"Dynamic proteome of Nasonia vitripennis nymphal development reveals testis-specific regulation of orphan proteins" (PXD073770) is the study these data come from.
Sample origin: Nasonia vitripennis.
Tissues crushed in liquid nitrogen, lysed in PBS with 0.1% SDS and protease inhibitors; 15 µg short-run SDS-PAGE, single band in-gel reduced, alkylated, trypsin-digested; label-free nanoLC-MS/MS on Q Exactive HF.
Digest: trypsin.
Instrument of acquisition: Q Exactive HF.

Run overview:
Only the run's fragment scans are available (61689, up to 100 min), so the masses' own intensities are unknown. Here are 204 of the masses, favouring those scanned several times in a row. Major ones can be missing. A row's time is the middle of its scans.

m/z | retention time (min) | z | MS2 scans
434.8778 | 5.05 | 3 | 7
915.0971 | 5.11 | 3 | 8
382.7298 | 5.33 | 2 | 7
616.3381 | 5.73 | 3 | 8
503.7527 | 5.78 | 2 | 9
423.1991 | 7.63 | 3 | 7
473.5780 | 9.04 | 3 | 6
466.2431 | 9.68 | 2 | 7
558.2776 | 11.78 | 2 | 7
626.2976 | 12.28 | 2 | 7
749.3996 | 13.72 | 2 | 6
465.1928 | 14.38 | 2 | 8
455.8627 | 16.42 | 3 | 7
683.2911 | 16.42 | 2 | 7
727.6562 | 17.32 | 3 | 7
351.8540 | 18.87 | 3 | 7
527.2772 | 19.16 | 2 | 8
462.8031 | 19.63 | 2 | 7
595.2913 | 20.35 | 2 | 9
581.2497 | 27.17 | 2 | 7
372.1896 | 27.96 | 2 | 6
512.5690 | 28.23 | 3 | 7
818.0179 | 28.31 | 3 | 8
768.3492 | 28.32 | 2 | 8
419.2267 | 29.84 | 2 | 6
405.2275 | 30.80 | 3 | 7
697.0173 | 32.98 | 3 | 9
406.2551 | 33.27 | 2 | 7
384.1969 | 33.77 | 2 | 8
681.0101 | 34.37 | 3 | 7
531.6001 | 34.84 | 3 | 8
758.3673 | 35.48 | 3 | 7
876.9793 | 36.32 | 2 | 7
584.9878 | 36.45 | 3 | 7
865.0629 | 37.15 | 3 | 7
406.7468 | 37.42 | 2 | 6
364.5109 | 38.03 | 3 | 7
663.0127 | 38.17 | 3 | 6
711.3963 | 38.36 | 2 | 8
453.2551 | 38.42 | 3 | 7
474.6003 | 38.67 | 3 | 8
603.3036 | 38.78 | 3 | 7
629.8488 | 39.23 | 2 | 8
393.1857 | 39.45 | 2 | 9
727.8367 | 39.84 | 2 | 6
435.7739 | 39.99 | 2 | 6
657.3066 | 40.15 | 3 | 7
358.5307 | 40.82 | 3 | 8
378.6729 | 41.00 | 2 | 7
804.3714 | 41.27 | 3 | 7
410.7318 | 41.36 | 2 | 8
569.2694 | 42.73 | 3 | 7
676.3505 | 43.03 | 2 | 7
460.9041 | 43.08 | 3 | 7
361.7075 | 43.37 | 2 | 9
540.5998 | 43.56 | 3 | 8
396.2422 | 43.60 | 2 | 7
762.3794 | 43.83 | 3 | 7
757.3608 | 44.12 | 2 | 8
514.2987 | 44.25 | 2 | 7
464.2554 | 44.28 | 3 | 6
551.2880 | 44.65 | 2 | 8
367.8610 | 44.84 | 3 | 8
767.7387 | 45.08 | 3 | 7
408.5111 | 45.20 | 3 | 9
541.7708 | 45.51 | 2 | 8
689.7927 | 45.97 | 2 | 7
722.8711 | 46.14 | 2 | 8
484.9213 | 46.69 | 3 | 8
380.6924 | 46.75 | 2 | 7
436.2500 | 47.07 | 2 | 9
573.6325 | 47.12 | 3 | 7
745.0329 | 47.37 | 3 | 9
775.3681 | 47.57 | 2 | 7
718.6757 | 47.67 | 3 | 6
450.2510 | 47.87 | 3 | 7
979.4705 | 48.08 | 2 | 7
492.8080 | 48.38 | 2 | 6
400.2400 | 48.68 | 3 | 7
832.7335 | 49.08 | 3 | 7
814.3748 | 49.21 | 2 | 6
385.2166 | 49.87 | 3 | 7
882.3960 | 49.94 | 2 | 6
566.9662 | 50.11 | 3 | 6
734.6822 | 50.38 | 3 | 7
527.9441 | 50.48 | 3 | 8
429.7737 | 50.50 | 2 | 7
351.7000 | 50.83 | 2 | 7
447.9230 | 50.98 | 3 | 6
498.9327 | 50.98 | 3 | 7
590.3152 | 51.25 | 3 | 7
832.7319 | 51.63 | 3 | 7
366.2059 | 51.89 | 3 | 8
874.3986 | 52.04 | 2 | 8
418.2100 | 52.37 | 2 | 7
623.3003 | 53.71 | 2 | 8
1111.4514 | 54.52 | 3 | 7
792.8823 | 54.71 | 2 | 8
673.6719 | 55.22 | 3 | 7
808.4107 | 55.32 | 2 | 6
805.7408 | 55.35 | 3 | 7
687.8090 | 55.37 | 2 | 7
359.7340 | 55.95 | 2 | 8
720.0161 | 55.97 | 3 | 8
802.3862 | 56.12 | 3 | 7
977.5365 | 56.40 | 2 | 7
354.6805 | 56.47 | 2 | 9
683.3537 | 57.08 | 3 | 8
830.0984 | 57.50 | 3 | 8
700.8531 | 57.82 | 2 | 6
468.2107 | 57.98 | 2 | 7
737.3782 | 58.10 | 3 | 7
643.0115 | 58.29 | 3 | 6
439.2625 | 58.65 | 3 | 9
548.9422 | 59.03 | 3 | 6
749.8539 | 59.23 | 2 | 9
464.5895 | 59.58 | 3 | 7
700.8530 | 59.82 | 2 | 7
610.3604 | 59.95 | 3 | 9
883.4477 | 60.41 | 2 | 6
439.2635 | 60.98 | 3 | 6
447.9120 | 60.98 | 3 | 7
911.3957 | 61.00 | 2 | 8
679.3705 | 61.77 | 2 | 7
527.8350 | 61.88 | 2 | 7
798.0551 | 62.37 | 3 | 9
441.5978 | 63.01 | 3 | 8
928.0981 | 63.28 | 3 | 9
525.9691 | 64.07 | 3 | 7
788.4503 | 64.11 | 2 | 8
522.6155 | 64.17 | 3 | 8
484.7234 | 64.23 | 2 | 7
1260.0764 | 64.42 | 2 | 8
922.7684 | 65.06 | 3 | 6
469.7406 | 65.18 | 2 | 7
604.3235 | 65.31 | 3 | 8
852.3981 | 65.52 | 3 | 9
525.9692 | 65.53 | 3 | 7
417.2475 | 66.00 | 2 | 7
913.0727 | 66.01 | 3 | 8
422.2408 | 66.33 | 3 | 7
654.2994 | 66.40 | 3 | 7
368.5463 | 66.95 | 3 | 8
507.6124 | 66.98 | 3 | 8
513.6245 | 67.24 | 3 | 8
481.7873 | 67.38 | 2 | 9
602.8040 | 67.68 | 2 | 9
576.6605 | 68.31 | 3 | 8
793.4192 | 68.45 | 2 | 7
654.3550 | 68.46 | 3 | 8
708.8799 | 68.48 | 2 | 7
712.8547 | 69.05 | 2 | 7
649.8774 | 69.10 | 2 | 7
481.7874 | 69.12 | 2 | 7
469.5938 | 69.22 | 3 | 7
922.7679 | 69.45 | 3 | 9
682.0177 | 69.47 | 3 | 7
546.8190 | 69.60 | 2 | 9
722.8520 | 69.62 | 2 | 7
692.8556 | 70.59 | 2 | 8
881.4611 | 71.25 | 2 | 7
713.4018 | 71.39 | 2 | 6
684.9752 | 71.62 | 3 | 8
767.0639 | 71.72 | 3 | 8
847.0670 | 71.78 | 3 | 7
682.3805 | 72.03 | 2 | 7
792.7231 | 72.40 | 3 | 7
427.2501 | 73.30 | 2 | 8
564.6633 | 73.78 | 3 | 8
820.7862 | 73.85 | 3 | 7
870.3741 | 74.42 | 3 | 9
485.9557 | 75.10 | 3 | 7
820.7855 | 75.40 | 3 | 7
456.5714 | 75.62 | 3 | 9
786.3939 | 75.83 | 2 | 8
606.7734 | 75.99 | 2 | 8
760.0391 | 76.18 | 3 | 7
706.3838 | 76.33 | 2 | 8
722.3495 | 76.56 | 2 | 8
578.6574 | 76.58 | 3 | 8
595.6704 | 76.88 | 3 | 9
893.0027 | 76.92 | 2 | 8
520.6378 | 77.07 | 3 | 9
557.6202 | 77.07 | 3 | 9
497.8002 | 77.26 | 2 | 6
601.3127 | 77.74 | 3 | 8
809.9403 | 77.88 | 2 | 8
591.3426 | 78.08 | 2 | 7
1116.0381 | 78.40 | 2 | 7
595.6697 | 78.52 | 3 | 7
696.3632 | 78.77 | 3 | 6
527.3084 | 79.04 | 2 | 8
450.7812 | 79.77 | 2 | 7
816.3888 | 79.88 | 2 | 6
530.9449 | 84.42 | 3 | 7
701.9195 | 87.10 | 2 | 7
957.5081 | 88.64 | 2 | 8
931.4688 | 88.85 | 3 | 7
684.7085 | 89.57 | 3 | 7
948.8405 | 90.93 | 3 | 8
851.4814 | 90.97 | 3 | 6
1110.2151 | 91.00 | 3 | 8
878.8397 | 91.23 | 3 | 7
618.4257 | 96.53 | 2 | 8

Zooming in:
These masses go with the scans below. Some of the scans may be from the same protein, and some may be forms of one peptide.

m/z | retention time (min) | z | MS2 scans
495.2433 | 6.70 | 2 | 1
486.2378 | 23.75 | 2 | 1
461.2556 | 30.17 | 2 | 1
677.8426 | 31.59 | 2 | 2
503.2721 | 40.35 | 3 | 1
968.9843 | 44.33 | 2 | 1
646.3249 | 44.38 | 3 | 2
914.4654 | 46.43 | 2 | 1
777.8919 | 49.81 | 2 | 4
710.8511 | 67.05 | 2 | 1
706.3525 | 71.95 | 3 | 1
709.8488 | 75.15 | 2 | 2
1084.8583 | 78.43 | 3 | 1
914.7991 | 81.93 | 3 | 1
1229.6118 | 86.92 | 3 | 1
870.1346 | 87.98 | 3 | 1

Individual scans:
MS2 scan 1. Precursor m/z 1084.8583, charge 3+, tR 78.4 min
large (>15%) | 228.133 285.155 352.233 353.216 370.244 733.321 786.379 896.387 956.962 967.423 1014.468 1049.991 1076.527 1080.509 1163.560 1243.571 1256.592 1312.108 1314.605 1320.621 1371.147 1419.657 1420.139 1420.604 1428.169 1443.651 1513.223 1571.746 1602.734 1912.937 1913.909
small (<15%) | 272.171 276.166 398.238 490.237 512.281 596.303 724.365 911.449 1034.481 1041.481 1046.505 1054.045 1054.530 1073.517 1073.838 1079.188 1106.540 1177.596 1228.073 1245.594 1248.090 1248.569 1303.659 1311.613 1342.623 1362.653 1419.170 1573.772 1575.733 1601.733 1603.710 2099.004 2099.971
Candidate peptides: {"INGINTQGENIADNGGIKEAYLAYNEWER": "99%"}
Source protein: Membrane metallo-endopeptidase-like 1 (A0A7M7H6E2)
Peak assignments:
b2	228.133
b3	285.155
a4	370.244
b4	398.238
y3	490.237
b5	512.281
b6-NH3	596.303
b7-NH3	724.365
y5	733.321
y12^2	786.379
y6	896.387
y16^2	956.962
y7	967.423
y17^2	1014.468
b10	1041.481
y18^2	1049.991
precursor-NH3^3	1079.188
y8	1080.509
y19^2	1106.540
y20^2	1163.560
y21^2	1228.073
y9	1243.571
y22-NH3^2	1248.090
y22^2	1256.592
y23-H2O^2	1311.613
y23-NH3^2	1312.108
y10	1314.605
y23^2	1320.621
y24-NH3^2	1362.653
y24^2	1371.147
y25-H2O^2	1419.170
y25-NH3^2	1419.657
y25^2	1428.169
y11	1443.651
y27^2	1513.223
y12	1571.746
y16	1912.937
y18	2099.004

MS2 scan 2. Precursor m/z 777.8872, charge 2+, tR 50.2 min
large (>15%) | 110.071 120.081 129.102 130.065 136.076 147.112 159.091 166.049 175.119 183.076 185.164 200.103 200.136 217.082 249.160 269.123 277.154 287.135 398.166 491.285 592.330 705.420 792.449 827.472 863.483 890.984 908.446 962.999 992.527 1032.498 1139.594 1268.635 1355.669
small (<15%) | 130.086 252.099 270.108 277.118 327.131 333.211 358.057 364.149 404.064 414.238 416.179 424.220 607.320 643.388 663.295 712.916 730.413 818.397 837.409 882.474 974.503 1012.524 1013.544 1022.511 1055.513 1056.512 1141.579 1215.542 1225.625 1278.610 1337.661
Candidate peptides: {"AQSEFEASLTGTSVK": "99%"}
Source protein: Membrane metallo-endopeptidase-like 1 (A0A7M7H6E2)
Peak assignments:
immonium F	120.081
y1-H2O	129.102
y1-NH3	130.086
y1	147.112
b2-NH3	183.076
b2	200.103
internal SE	217.082
b3-H2O	269.123
b3-NH3	270.108
internal EF	277.118
b3	287.135
y3	333.211
internal SEF	364.149
b4-H2O	398.166
b4	416.179
y5	491.285
y6	592.330
y7	705.420
y8	792.449
y9	863.483
y10	992.527
y11	1139.594
y12	1268.635
y13-H2O	1337.661
y13	1355.669
Probably mixed in: VIQC[Carbamidomethyl]FAETGQFQK/2 at m/z 778.38, with y5 607.320, y7 837.409, y8 908.446, y9 1055.513, y10 1215.542

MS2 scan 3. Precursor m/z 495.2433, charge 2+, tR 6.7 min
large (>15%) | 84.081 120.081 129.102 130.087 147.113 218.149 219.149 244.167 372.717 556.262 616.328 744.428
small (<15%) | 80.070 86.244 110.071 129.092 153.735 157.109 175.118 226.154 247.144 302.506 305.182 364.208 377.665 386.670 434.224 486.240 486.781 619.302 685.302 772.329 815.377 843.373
Candidate peptides: {"RHFDESAK": "99%"}
Source protein: Membrane metallo-endopeptidase-like 1 (A0A7M7H6E2)
Peak assignments:
immonium K-NH3	84.081
immonium H	110.071
immonium F	120.081
y1-H2O	129.102
y1-NH3	130.087
y1	147.113
y2	218.149
y3	305.182
b6-H2O^2	377.665
b6^2	386.670
y4	434.224
precursor-H2O^2	486.240
b4	556.262
b5	685.302
b6	772.329
a7	815.377
b7	843.373

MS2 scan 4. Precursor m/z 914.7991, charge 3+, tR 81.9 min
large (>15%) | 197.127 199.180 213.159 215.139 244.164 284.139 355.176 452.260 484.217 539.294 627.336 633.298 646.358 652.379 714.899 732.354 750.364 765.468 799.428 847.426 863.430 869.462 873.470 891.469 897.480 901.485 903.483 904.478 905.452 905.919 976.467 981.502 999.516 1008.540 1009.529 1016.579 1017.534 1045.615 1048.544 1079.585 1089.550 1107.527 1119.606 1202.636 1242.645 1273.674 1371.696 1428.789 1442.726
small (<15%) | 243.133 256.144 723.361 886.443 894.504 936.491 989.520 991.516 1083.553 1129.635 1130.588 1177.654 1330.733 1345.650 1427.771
Candidate peptides: {"ELESKYPGIPWAEYANELLSPHAK": "99%"}
Source protein: Membrane metallo-endopeptidase-like 1 (A0A7M7H6E2)
Peak assignments:
a2	215.139
b2	243.133
internal PW-CO	256.144
internal PW	284.139
internal PWA	355.176
y4	452.260
internal PWAE	484.217
y5	539.294
y6	652.379
b6-H2O	732.354
b6	750.364
y7	765.468
b7	847.426
y15^2	863.430
b8-H2O	886.443
y8	894.504
y9-NH3	991.516
b9-H2O	999.516
y9	1008.540
b9	1017.534
y10	1079.585
y11	1242.645
b12	1371.696
y13	1442.726

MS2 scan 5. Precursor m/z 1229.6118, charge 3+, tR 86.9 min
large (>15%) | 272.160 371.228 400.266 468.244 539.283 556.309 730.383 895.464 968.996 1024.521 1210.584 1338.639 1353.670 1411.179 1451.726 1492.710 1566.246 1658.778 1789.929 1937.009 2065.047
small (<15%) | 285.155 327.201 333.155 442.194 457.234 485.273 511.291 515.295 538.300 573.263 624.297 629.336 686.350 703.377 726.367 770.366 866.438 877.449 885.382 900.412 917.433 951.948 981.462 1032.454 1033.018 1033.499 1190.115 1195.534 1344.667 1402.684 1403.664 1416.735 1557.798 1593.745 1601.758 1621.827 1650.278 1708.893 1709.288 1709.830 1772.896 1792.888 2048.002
Candidate peptides: {"SAIVNAFYDPTENSIQFPAGILQGEFFTNDRPK": "99%"}
Source protein: Membrane metallo-endopeptidase-like 1 (A0A7M7H6E2)
Peak assignments:
b3	272.160
internal VNA	285.155
internal IVN	327.201
internal NAF	333.155
b4	371.228
y3	400.266
internal PTEN	442.194
b5-NH3	468.244
b5	485.273
y4	515.295
b6-H2O	538.300
b6-NH3	539.283
b6	556.309
y5	629.336
b7-NH3	686.350
b7	703.377
y12^2	726.367
y6	730.383
b8	866.438
y7	877.449
y16^2	895.464
y17^2	968.996
b9	981.462
y8	1024.521
y18^2	1033.018
y21^2	1190.115
y10	1210.584
y11	1338.639
y24-H2O^2	1344.667
y24^2	1353.670
y25-NH3^2	1402.684
y25^2	1411.179
y12	1451.726
y26^2	1492.710
y27^2	1566.246
y28^2	1601.758
y14	1621.827
y29-NH3^2	1650.278
y29^2	1658.778
y16-NH3	1772.896
y16	1789.929
y17	1937.009
y18	2065.047

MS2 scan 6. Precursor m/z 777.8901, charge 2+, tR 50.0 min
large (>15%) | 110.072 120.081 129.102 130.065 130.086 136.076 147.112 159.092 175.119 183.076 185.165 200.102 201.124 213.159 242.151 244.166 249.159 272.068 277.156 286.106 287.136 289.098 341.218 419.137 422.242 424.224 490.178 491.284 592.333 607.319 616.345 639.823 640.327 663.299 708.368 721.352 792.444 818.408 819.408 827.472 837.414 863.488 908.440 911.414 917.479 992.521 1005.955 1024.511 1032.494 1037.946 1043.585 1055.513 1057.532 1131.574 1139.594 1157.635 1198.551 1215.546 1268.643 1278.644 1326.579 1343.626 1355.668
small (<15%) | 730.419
The same precursor as scan 2 and at about the same time. The peaks in common include scan 2's y5, y6, y8, y9, y10, y11, y12 and y13.
Candidate peptides: {"AQSEFEASLTGTSVK": "99%"}
Source protein: Membrane metallo-endopeptidase-like 1 (A0A7M7H6E2)
Peak assignments:
immonium F	120.081
y1-H2O	129.102
y1-NH3	130.086
y1	147.112
b2-NH3	183.076
b2	200.102
b3	287.136
y5	491.284
y6	592.333
y8	792.444
y9	863.488
y10	992.521
y11	1139.594
y12	1268.643
y13	1355.668
Probably mixed in: VIQC[Carbamidomethyl]FAETGQFQK/2 at m/z 778.38, with b2 213.159, b3 341.218, y3 422.242, y5 607.319, y6 708.368, y7 837.414, y9 1055.513, y10 1215.546

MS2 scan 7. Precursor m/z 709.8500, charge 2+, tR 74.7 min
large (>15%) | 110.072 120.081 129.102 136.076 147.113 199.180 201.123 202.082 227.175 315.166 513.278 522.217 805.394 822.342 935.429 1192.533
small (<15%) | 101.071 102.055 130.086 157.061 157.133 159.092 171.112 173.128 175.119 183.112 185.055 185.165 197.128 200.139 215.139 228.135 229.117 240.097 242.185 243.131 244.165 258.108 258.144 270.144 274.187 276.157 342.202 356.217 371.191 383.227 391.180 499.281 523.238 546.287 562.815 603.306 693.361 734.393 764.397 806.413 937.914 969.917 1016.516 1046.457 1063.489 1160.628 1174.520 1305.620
Candidate peptides: {"ILEQLNWMDEK": "99%"}
Source protein: Membrane metallo-endopeptidase-like 1 (A0A7M7H6E2)
Peak assignments:
immonium Q	101.071
immonium E	102.055
y1-H2O	129.102
y1-NH3	130.086
y1	147.113
immonium W	159.092
a2	199.180
b2	227.175
y2-H2O	258.144
y2	276.157
b3	356.217
internal LEQ	371.191
y3	391.180
y4	522.217
y8-H2O^2	523.238
y6	822.342
y7	935.429
y8-NH3	1046.457
y8	1063.489
y9-H2O	1174.520
y9	1192.533
y10	1305.620

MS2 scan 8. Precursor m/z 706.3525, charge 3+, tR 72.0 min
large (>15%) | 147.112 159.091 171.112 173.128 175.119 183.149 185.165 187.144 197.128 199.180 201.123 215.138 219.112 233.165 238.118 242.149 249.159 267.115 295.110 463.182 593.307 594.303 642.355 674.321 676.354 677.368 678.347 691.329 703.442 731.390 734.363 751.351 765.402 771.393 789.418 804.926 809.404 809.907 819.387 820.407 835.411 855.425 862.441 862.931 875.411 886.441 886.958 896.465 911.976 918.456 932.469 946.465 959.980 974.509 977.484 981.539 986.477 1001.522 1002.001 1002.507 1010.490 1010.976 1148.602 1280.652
Candidate peptides: {"YMVDFAEIFGANREQAKK": "90%"}
Source protein: Membrane metallo-endopeptidase-like 1 (A0A7M7H6E2)
Peak assignments:
y1	147.112
a2	267.115
b2	295.110
internal DFAE	463.182
y13^2	731.390
y14^2	804.926
y15^2	862.441
y16^2	911.976
y17^2	977.484
y10	1148.602

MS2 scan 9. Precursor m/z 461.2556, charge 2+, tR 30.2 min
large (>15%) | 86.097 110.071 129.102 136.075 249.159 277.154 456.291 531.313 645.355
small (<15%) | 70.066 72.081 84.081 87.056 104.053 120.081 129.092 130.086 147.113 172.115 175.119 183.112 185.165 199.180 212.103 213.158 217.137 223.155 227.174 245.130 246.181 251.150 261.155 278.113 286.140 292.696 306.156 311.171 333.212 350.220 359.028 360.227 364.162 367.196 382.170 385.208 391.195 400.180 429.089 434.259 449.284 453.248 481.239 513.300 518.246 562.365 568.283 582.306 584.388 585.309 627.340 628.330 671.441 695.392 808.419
Candidate peptides: {"LYNPTSVK": "99%"}
Source protein: Membrane metallo-endopeptidase-like 1 (A0A7M7H6E2)
Peak assignments:
immonium P	70.066
immonium V	72.081
immonium K-NH3	84.081
immonium L/I	86.097
immonium N	87.056
y1-H2O	129.102
y1-NH3	130.086
immonium Y	136.075
y1	147.113
internal NP	212.103
y2	246.181
a2	249.159
b2	277.154
internal YN	278.113
internal PTS	286.140
y3	333.212
internal PTSV	385.208
b3	391.195
internal NPTS	400.180
y4	434.259
y5-H2O	513.300
y5	531.313
y6-H2O	627.340
y6-NH3	628.330
y6	645.355
y7	808.419
Probably mixed in: HLVVLVNK/2 at m/z 461.30, with b2 251.150, y2 261.155, b3 350.220, y3 360.227, b4 449.284, y6 671.441

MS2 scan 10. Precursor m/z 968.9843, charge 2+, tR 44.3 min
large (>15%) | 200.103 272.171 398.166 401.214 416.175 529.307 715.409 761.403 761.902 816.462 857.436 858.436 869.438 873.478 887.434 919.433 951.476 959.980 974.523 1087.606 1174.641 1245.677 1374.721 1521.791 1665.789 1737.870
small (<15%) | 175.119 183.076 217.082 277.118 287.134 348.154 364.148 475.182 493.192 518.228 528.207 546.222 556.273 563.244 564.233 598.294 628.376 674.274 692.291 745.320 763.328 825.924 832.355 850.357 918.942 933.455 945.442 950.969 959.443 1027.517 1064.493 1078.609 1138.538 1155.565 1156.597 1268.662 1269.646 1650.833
Relative to scan 6, this peptide measures about 382.19 Da heavier. Recurring here: that scan's b2 and b3. Moved by the same mass: that scan's y1 to 529.307 (y4 here), y5 to 873.478 (y8 here), y6 to 974.523 (y9 here), y8 to 1174.641 (y11 here), y9 to 1245.677 (y12 here).
Candidate peptides: {"AQSEFEASLTGTSVKEPR": "99%"}
Source protein: Membrane metallo-endopeptidase-like 1 (A0A7M7H6E2)
Peak assignments:
y1	175.119
b2-NH3	183.076
b2	200.103
internal SE	217.082
y2	272.171
internal EF	277.118
b3	287.134
internal FEA	348.154
internal SEF	364.148
b4-H2O	398.166
y3	401.214
b4	416.175
internal SEFE	493.192
y4	529.307
b5-NH3	546.222
b5	563.244
y5	628.376
b6-H2O	674.274
b6	692.291
y6	715.409
b7-H2O	745.320
y14^2	761.403
y14^2+i	761.902
b7	763.328
y7	816.462
y15^2	825.924
b8-H2O	832.355
b8	850.357
y16^2	869.438
y8	873.478
y17^2	933.455
precursor-H2O^2	959.980
y9	974.523
b10	1064.493
y10	1087.606
y11	1174.641
y12	1245.677
y13	1374.721
y14	1521.791
y15	1650.833
b16	1665.789
y16	1737.870

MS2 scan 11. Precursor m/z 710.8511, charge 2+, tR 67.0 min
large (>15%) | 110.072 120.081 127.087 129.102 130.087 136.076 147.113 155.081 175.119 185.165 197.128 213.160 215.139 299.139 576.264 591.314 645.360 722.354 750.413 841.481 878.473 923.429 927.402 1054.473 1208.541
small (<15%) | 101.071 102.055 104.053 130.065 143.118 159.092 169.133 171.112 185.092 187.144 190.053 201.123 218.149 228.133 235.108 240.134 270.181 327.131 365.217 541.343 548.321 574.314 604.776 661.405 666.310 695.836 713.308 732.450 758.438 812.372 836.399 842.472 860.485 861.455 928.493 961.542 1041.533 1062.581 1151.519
Candidate peptides: {"VIGPMSNMPEFAK": "99%"}
Source protein: Membrane metallo-endopeptidase-like 1 (A0A7M7H6E2)
Peak assignments:
immonium E	102.055
immonium M	104.053
immonium F	120.081
y1-H2O	129.102
y1-NH3	130.087
y1	147.113
a2	185.165
y2-NH3	201.123
b2	213.160
y2	218.149
b3	270.181
y3	365.217
y10^2	576.264
y5	591.314
y11^2	604.776
y6	722.354
b8-H2O	812.372
y7	836.399
y8	923.429
y9	1054.473
y10	1151.519
y11	1208.541
Probably mixed in: C[Carbamidomethyl]KGYGFVDFESPVAAEGAVK/3 at m/z 711.01, with y7 645.360, b6 713.308, y9 841.481, b8 927.402

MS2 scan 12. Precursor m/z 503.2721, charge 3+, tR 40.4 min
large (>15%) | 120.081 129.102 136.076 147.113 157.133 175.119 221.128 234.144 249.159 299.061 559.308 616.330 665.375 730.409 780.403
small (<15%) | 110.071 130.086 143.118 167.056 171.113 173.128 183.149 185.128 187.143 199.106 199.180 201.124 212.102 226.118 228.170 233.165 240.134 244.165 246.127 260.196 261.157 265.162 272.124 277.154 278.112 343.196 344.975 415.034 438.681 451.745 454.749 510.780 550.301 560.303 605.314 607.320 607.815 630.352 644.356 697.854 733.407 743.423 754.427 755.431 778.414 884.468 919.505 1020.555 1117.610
Compared with scan 9, this peptide measures about 586.30 Da heavier. The peaks in common include that scan's b2 and y1. Moved by the same mass: scan 9's y3 to 919.505 (y8 here), y4 to 1020.555 (y9 here), y5 to 1117.610 (y10 here).
Candidate peptides: {"LYNPTSVKELESK": "99%"}
Source protein: Membrane metallo-endopeptidase-like 1 (A0A7M7H6E2)
Peak assignments:
y1-H2O	129.102
y1-NH3	130.086
immonium Y	136.076
y1	147.113
y2	234.144
a2	249.159
b2	277.154
y8-NH3^2	451.745
y9^2	510.780
y10-H2O^2	550.301
y10^2	559.308
y5	605.314
y11-H2O^2	607.320
y11-NH3^2	607.815
y11^2	616.330
y12^2	697.854
y6	733.407
y8	919.505
y9	1020.555
y10	1117.610

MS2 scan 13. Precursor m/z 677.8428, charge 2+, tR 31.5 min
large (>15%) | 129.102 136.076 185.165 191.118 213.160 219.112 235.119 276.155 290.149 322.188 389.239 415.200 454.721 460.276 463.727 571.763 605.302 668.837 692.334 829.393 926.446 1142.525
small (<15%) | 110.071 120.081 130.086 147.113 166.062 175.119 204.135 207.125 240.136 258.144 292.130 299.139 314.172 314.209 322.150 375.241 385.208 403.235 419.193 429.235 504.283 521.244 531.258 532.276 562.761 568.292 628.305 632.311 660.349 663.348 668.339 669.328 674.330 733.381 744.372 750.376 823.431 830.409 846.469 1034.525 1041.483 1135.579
Candidate peptides: {"VITDPHSPGEFR": "99%"}
Source protein: Membrane metallo-endopeptidase-like 1 (A0A7M7H6E2)
Peak assignments:
immonium H	110.071
immonium F	120.081
y1	175.119
a2	185.165
internal PH-CO	207.125
b2	213.160
internal PH	235.119
b3	314.209
internal PHS	322.150
y2	322.188
y7^2	415.200
b4	429.235
y8-H2O^2	454.721
y8^2	463.727
y9^2	521.244
y10-H2O^2	562.761
y10^2	571.763
y5	605.302
y11^2	628.305
b6	663.348
precursor-H2O^2	668.837
precursor-NH3^2	669.328
y6-H2O	674.330
y6	692.334
b7	750.376
y7	829.393
y8	926.446
y9	1041.483
y10	1142.525

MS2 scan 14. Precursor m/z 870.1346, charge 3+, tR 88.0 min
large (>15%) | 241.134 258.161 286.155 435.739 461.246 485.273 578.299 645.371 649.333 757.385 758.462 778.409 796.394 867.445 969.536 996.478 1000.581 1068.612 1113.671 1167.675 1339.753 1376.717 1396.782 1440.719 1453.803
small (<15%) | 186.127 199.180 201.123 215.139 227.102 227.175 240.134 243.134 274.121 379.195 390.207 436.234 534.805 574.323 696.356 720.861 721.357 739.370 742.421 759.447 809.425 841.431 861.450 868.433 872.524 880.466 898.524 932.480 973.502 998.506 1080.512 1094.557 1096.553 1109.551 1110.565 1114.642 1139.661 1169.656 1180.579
Candidate peptides: {"VRGSEEVIVVVPSFLEAFAGLM[Oxidation]NK picked at isotope +1": "90%"}
Source protein: Membrane metallo-endopeptidase-like 1 (A0A7M7H6E2)
Peak assignments:
b7^2	379.195
b8^2	435.739
b9^2	485.273
b10^2	534.805
y5	578.299
y6	649.333
y13^2	720.861
y13^2+i	721.357
b7-H2O	739.370
b7	757.385
y7	796.394
y8	867.445
y9-CH4SO	932.480
b9	969.536
y9	996.478
b10	1068.612
y10	1109.551
b11	1167.675
y13-CH4SO	1376.717
y13	1440.719

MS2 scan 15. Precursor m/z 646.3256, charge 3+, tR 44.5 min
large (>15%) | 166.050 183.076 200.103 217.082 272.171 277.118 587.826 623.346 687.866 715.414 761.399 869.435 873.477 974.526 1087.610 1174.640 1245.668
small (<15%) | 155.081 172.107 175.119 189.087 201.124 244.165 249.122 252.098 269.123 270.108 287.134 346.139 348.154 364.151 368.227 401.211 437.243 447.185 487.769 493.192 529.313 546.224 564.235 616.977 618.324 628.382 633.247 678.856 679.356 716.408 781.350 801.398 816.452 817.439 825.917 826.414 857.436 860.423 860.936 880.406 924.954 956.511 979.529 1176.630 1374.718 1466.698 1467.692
The same neutral mass as scan 10, in a different charge state and at about the same time. Shared peaks include scan 10's y9, y10, y11, y12, y13, y14^2, y15^2 and y16^2.
Candidate peptides: {"AQSEFEASLTGTSVKEPR": "99%"}
Source protein: Membrane metallo-endopeptidase-like 1 (A0A7M7H6E2)
Peak assignments:
a2	172.107
y1	175.119
b2-NH3	183.076
internal TS	189.087
b2	200.103
internal SL	201.124
internal SE	217.082
internal EF-CO	249.122
b3-H2O	269.123
b3-NH3	270.108
y2	272.171
internal EF	277.118
b3	287.134
internal SEF-H2O	346.139
internal FEA	348.154
internal SEF	364.151
y3	401.211
y8^2	437.243
y9^2	487.769
internal SEFE	493.192
y4	529.313
b5-NH3	546.224
y11^2	587.826
y12^2	623.346
y5	628.382
y13-H2O^2	678.856
y13-NH3^2	679.356
y13^2	687.866
y6	715.414
y14^2	761.399
y7	816.452
y15^2	825.917
y15^2+i	826.414
y16-H2O^2	860.423
y16-NH3^2	860.936
y16^2	869.435
y8	873.477
y17-NH3^2	924.954
y9-H2O	956.511
y9	974.526
y10	1087.610
y11	1174.640
y12	1245.668
y13	1374.718

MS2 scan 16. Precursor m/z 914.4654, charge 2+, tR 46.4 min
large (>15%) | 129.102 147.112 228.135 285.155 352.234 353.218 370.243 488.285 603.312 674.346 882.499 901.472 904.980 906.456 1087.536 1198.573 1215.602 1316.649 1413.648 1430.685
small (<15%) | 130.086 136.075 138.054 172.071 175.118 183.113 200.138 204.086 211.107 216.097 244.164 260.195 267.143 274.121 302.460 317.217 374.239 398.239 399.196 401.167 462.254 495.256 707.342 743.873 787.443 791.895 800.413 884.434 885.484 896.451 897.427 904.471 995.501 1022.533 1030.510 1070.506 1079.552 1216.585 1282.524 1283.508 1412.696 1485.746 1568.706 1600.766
Candidate peptides: {"INGINTQGENIADNGGIK": "50%", "LNGINTQGENIADNGGIK": "50%"}
Mass alone cannot separate the I and L versions.
Source protein: Membrane metallo-endopeptidase-like 1 (A0A7M7H6E2)
Peak assignments, taking the likeliest candidate:
y1-H2O	129.102
y1-NH3	130.086
y1	147.112
internal NG	172.071
a2	200.138
b2-NH3	211.107
internal NT	216.097
b2	228.135
y2	260.195
b3-H2O	267.143
b3	285.155
y3	317.217
a4	370.243
y4	374.239
b4	398.239
internal NGIN	399.196
y5	488.285
b5-NH3	495.256
y6	603.312
y7	674.346
y14-NH3^2	707.342
y8	787.443
y16-H2O^2	791.895
y9-NH3	884.434
y9	901.472
y10	1030.510
y11-NH3	1070.506
y11	1087.536
y12-NH3	1198.573
y12	1215.602
y13	1316.649
y14-H2O	1412.696
y14-NH3	1413.648
y14	1430.685
b16	1568.706
y16	1600.766

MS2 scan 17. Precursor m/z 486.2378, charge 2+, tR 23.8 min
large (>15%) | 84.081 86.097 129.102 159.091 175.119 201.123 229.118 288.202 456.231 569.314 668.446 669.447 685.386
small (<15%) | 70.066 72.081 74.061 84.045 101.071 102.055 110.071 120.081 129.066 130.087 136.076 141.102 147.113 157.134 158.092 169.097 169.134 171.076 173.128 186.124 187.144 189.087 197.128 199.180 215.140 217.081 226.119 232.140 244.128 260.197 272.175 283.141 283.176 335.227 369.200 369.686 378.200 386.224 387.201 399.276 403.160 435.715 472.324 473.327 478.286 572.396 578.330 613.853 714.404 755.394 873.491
Candidate peptides: {"TDWISHGR": "99%"}
Source protein: Membrane metallo-endopeptidase-like 1 (A0A7M7H6E2)
Peak assignments:
a1	74.061
immonium L/I	86.097
immonium H	110.071
y1-NH3	158.092
immonium W	159.091
y1	175.119
a2	189.087
b2	217.081
y2	232.140
y3	369.200
y6-NH3^2	369.686
y6^2	378.200
internal WIS	387.201
b3	403.160
y7^2	435.715
y4	456.231
y5	569.314
y6	755.394

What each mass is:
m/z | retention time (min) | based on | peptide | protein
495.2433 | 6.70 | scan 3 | RHFDESAK | Membrane metallo-endopeptidase-like 1 (A0A7M7H6E2)
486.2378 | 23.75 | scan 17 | TDWISHGR | Membrane metallo-endopeptidase-like 1 (A0A7M7H6E2)
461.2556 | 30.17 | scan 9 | LYNPTSVK | Membrane metallo-endopeptidase-like 1 (A0A7M7H6E2)
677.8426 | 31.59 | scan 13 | VITDPHSPGEFR | Membrane metallo-endopeptidase-like 1 (A0A7M7H6E2)
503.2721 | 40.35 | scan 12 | LYNPTSVKELESK | Membrane metallo-endopeptidase-like 1 (A0A7M7H6E2)
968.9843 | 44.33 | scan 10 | AQSEFEASLTGTSVKEPR | Membrane metallo-endopeptidase-like 1 (A0A7M7H6E2)
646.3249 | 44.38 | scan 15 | AQSEFEASLTGTSVKEPR | Membrane metallo-endopeptidase-like 1 (A0A7M7H6E2)
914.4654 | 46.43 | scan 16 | INGINTQGENIADNGGIK (I or L uncertain) | Membrane metallo-endopeptidase-like 1 (A0A7M7H6E2)
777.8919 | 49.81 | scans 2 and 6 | AQSEFEASLTGTSVK | Membrane metallo-endopeptidase-like 1 (A0A7M7H6E2)
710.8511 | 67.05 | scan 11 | VIGPMSNMPEFAK | Membrane metallo-endopeptidase-like 1 (A0A7M7H6E2)
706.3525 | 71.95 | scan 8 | YMVDFAEIFGANREQAKK | Membrane metallo-endopeptidase-like 1 (A0A7M7H6E2)
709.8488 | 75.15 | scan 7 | ILEQLNWMDEK | Membrane metallo-endopeptidase-like 1 (A0A7M7H6E2)
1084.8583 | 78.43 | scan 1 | INGINTQGENIADNGGIKEAYLAYNEWER | Membrane metallo-endopeptidase-like 1 (A0A7M7H6E2)
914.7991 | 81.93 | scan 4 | ELESKYPGIPWAEYANELLSPHAK | Membrane metallo-endopeptidase-like 1 (A0A7M7H6E2)
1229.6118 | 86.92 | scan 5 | SAIVNAFYDPTENSIQFPAGILQGEFFTNDRPK | Membrane metallo-endopeptidase-like 1 (A0A7M7H6E2)
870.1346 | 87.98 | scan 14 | VRGSEEVIVVVPSFLEAFAGLM[Oxidation]NK picked at isotope +1 | Membrane metallo-endopeptidase-like 1 (A0A7M7H6E2)

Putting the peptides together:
- Scans 1, 2, 3, 4, 5, 6, 7, 8, 9, 10, 11, 12, 13, 14, 15, 16 and 17: 15 peptides of Membrane metallo-endopeptidase-like 1 (A0A7M7H6E2). These scans cover residues 258-275, 303-358, 387-404, 427-434, 451-461, 529-569, 636-664 and 705-729 of its 748 residues.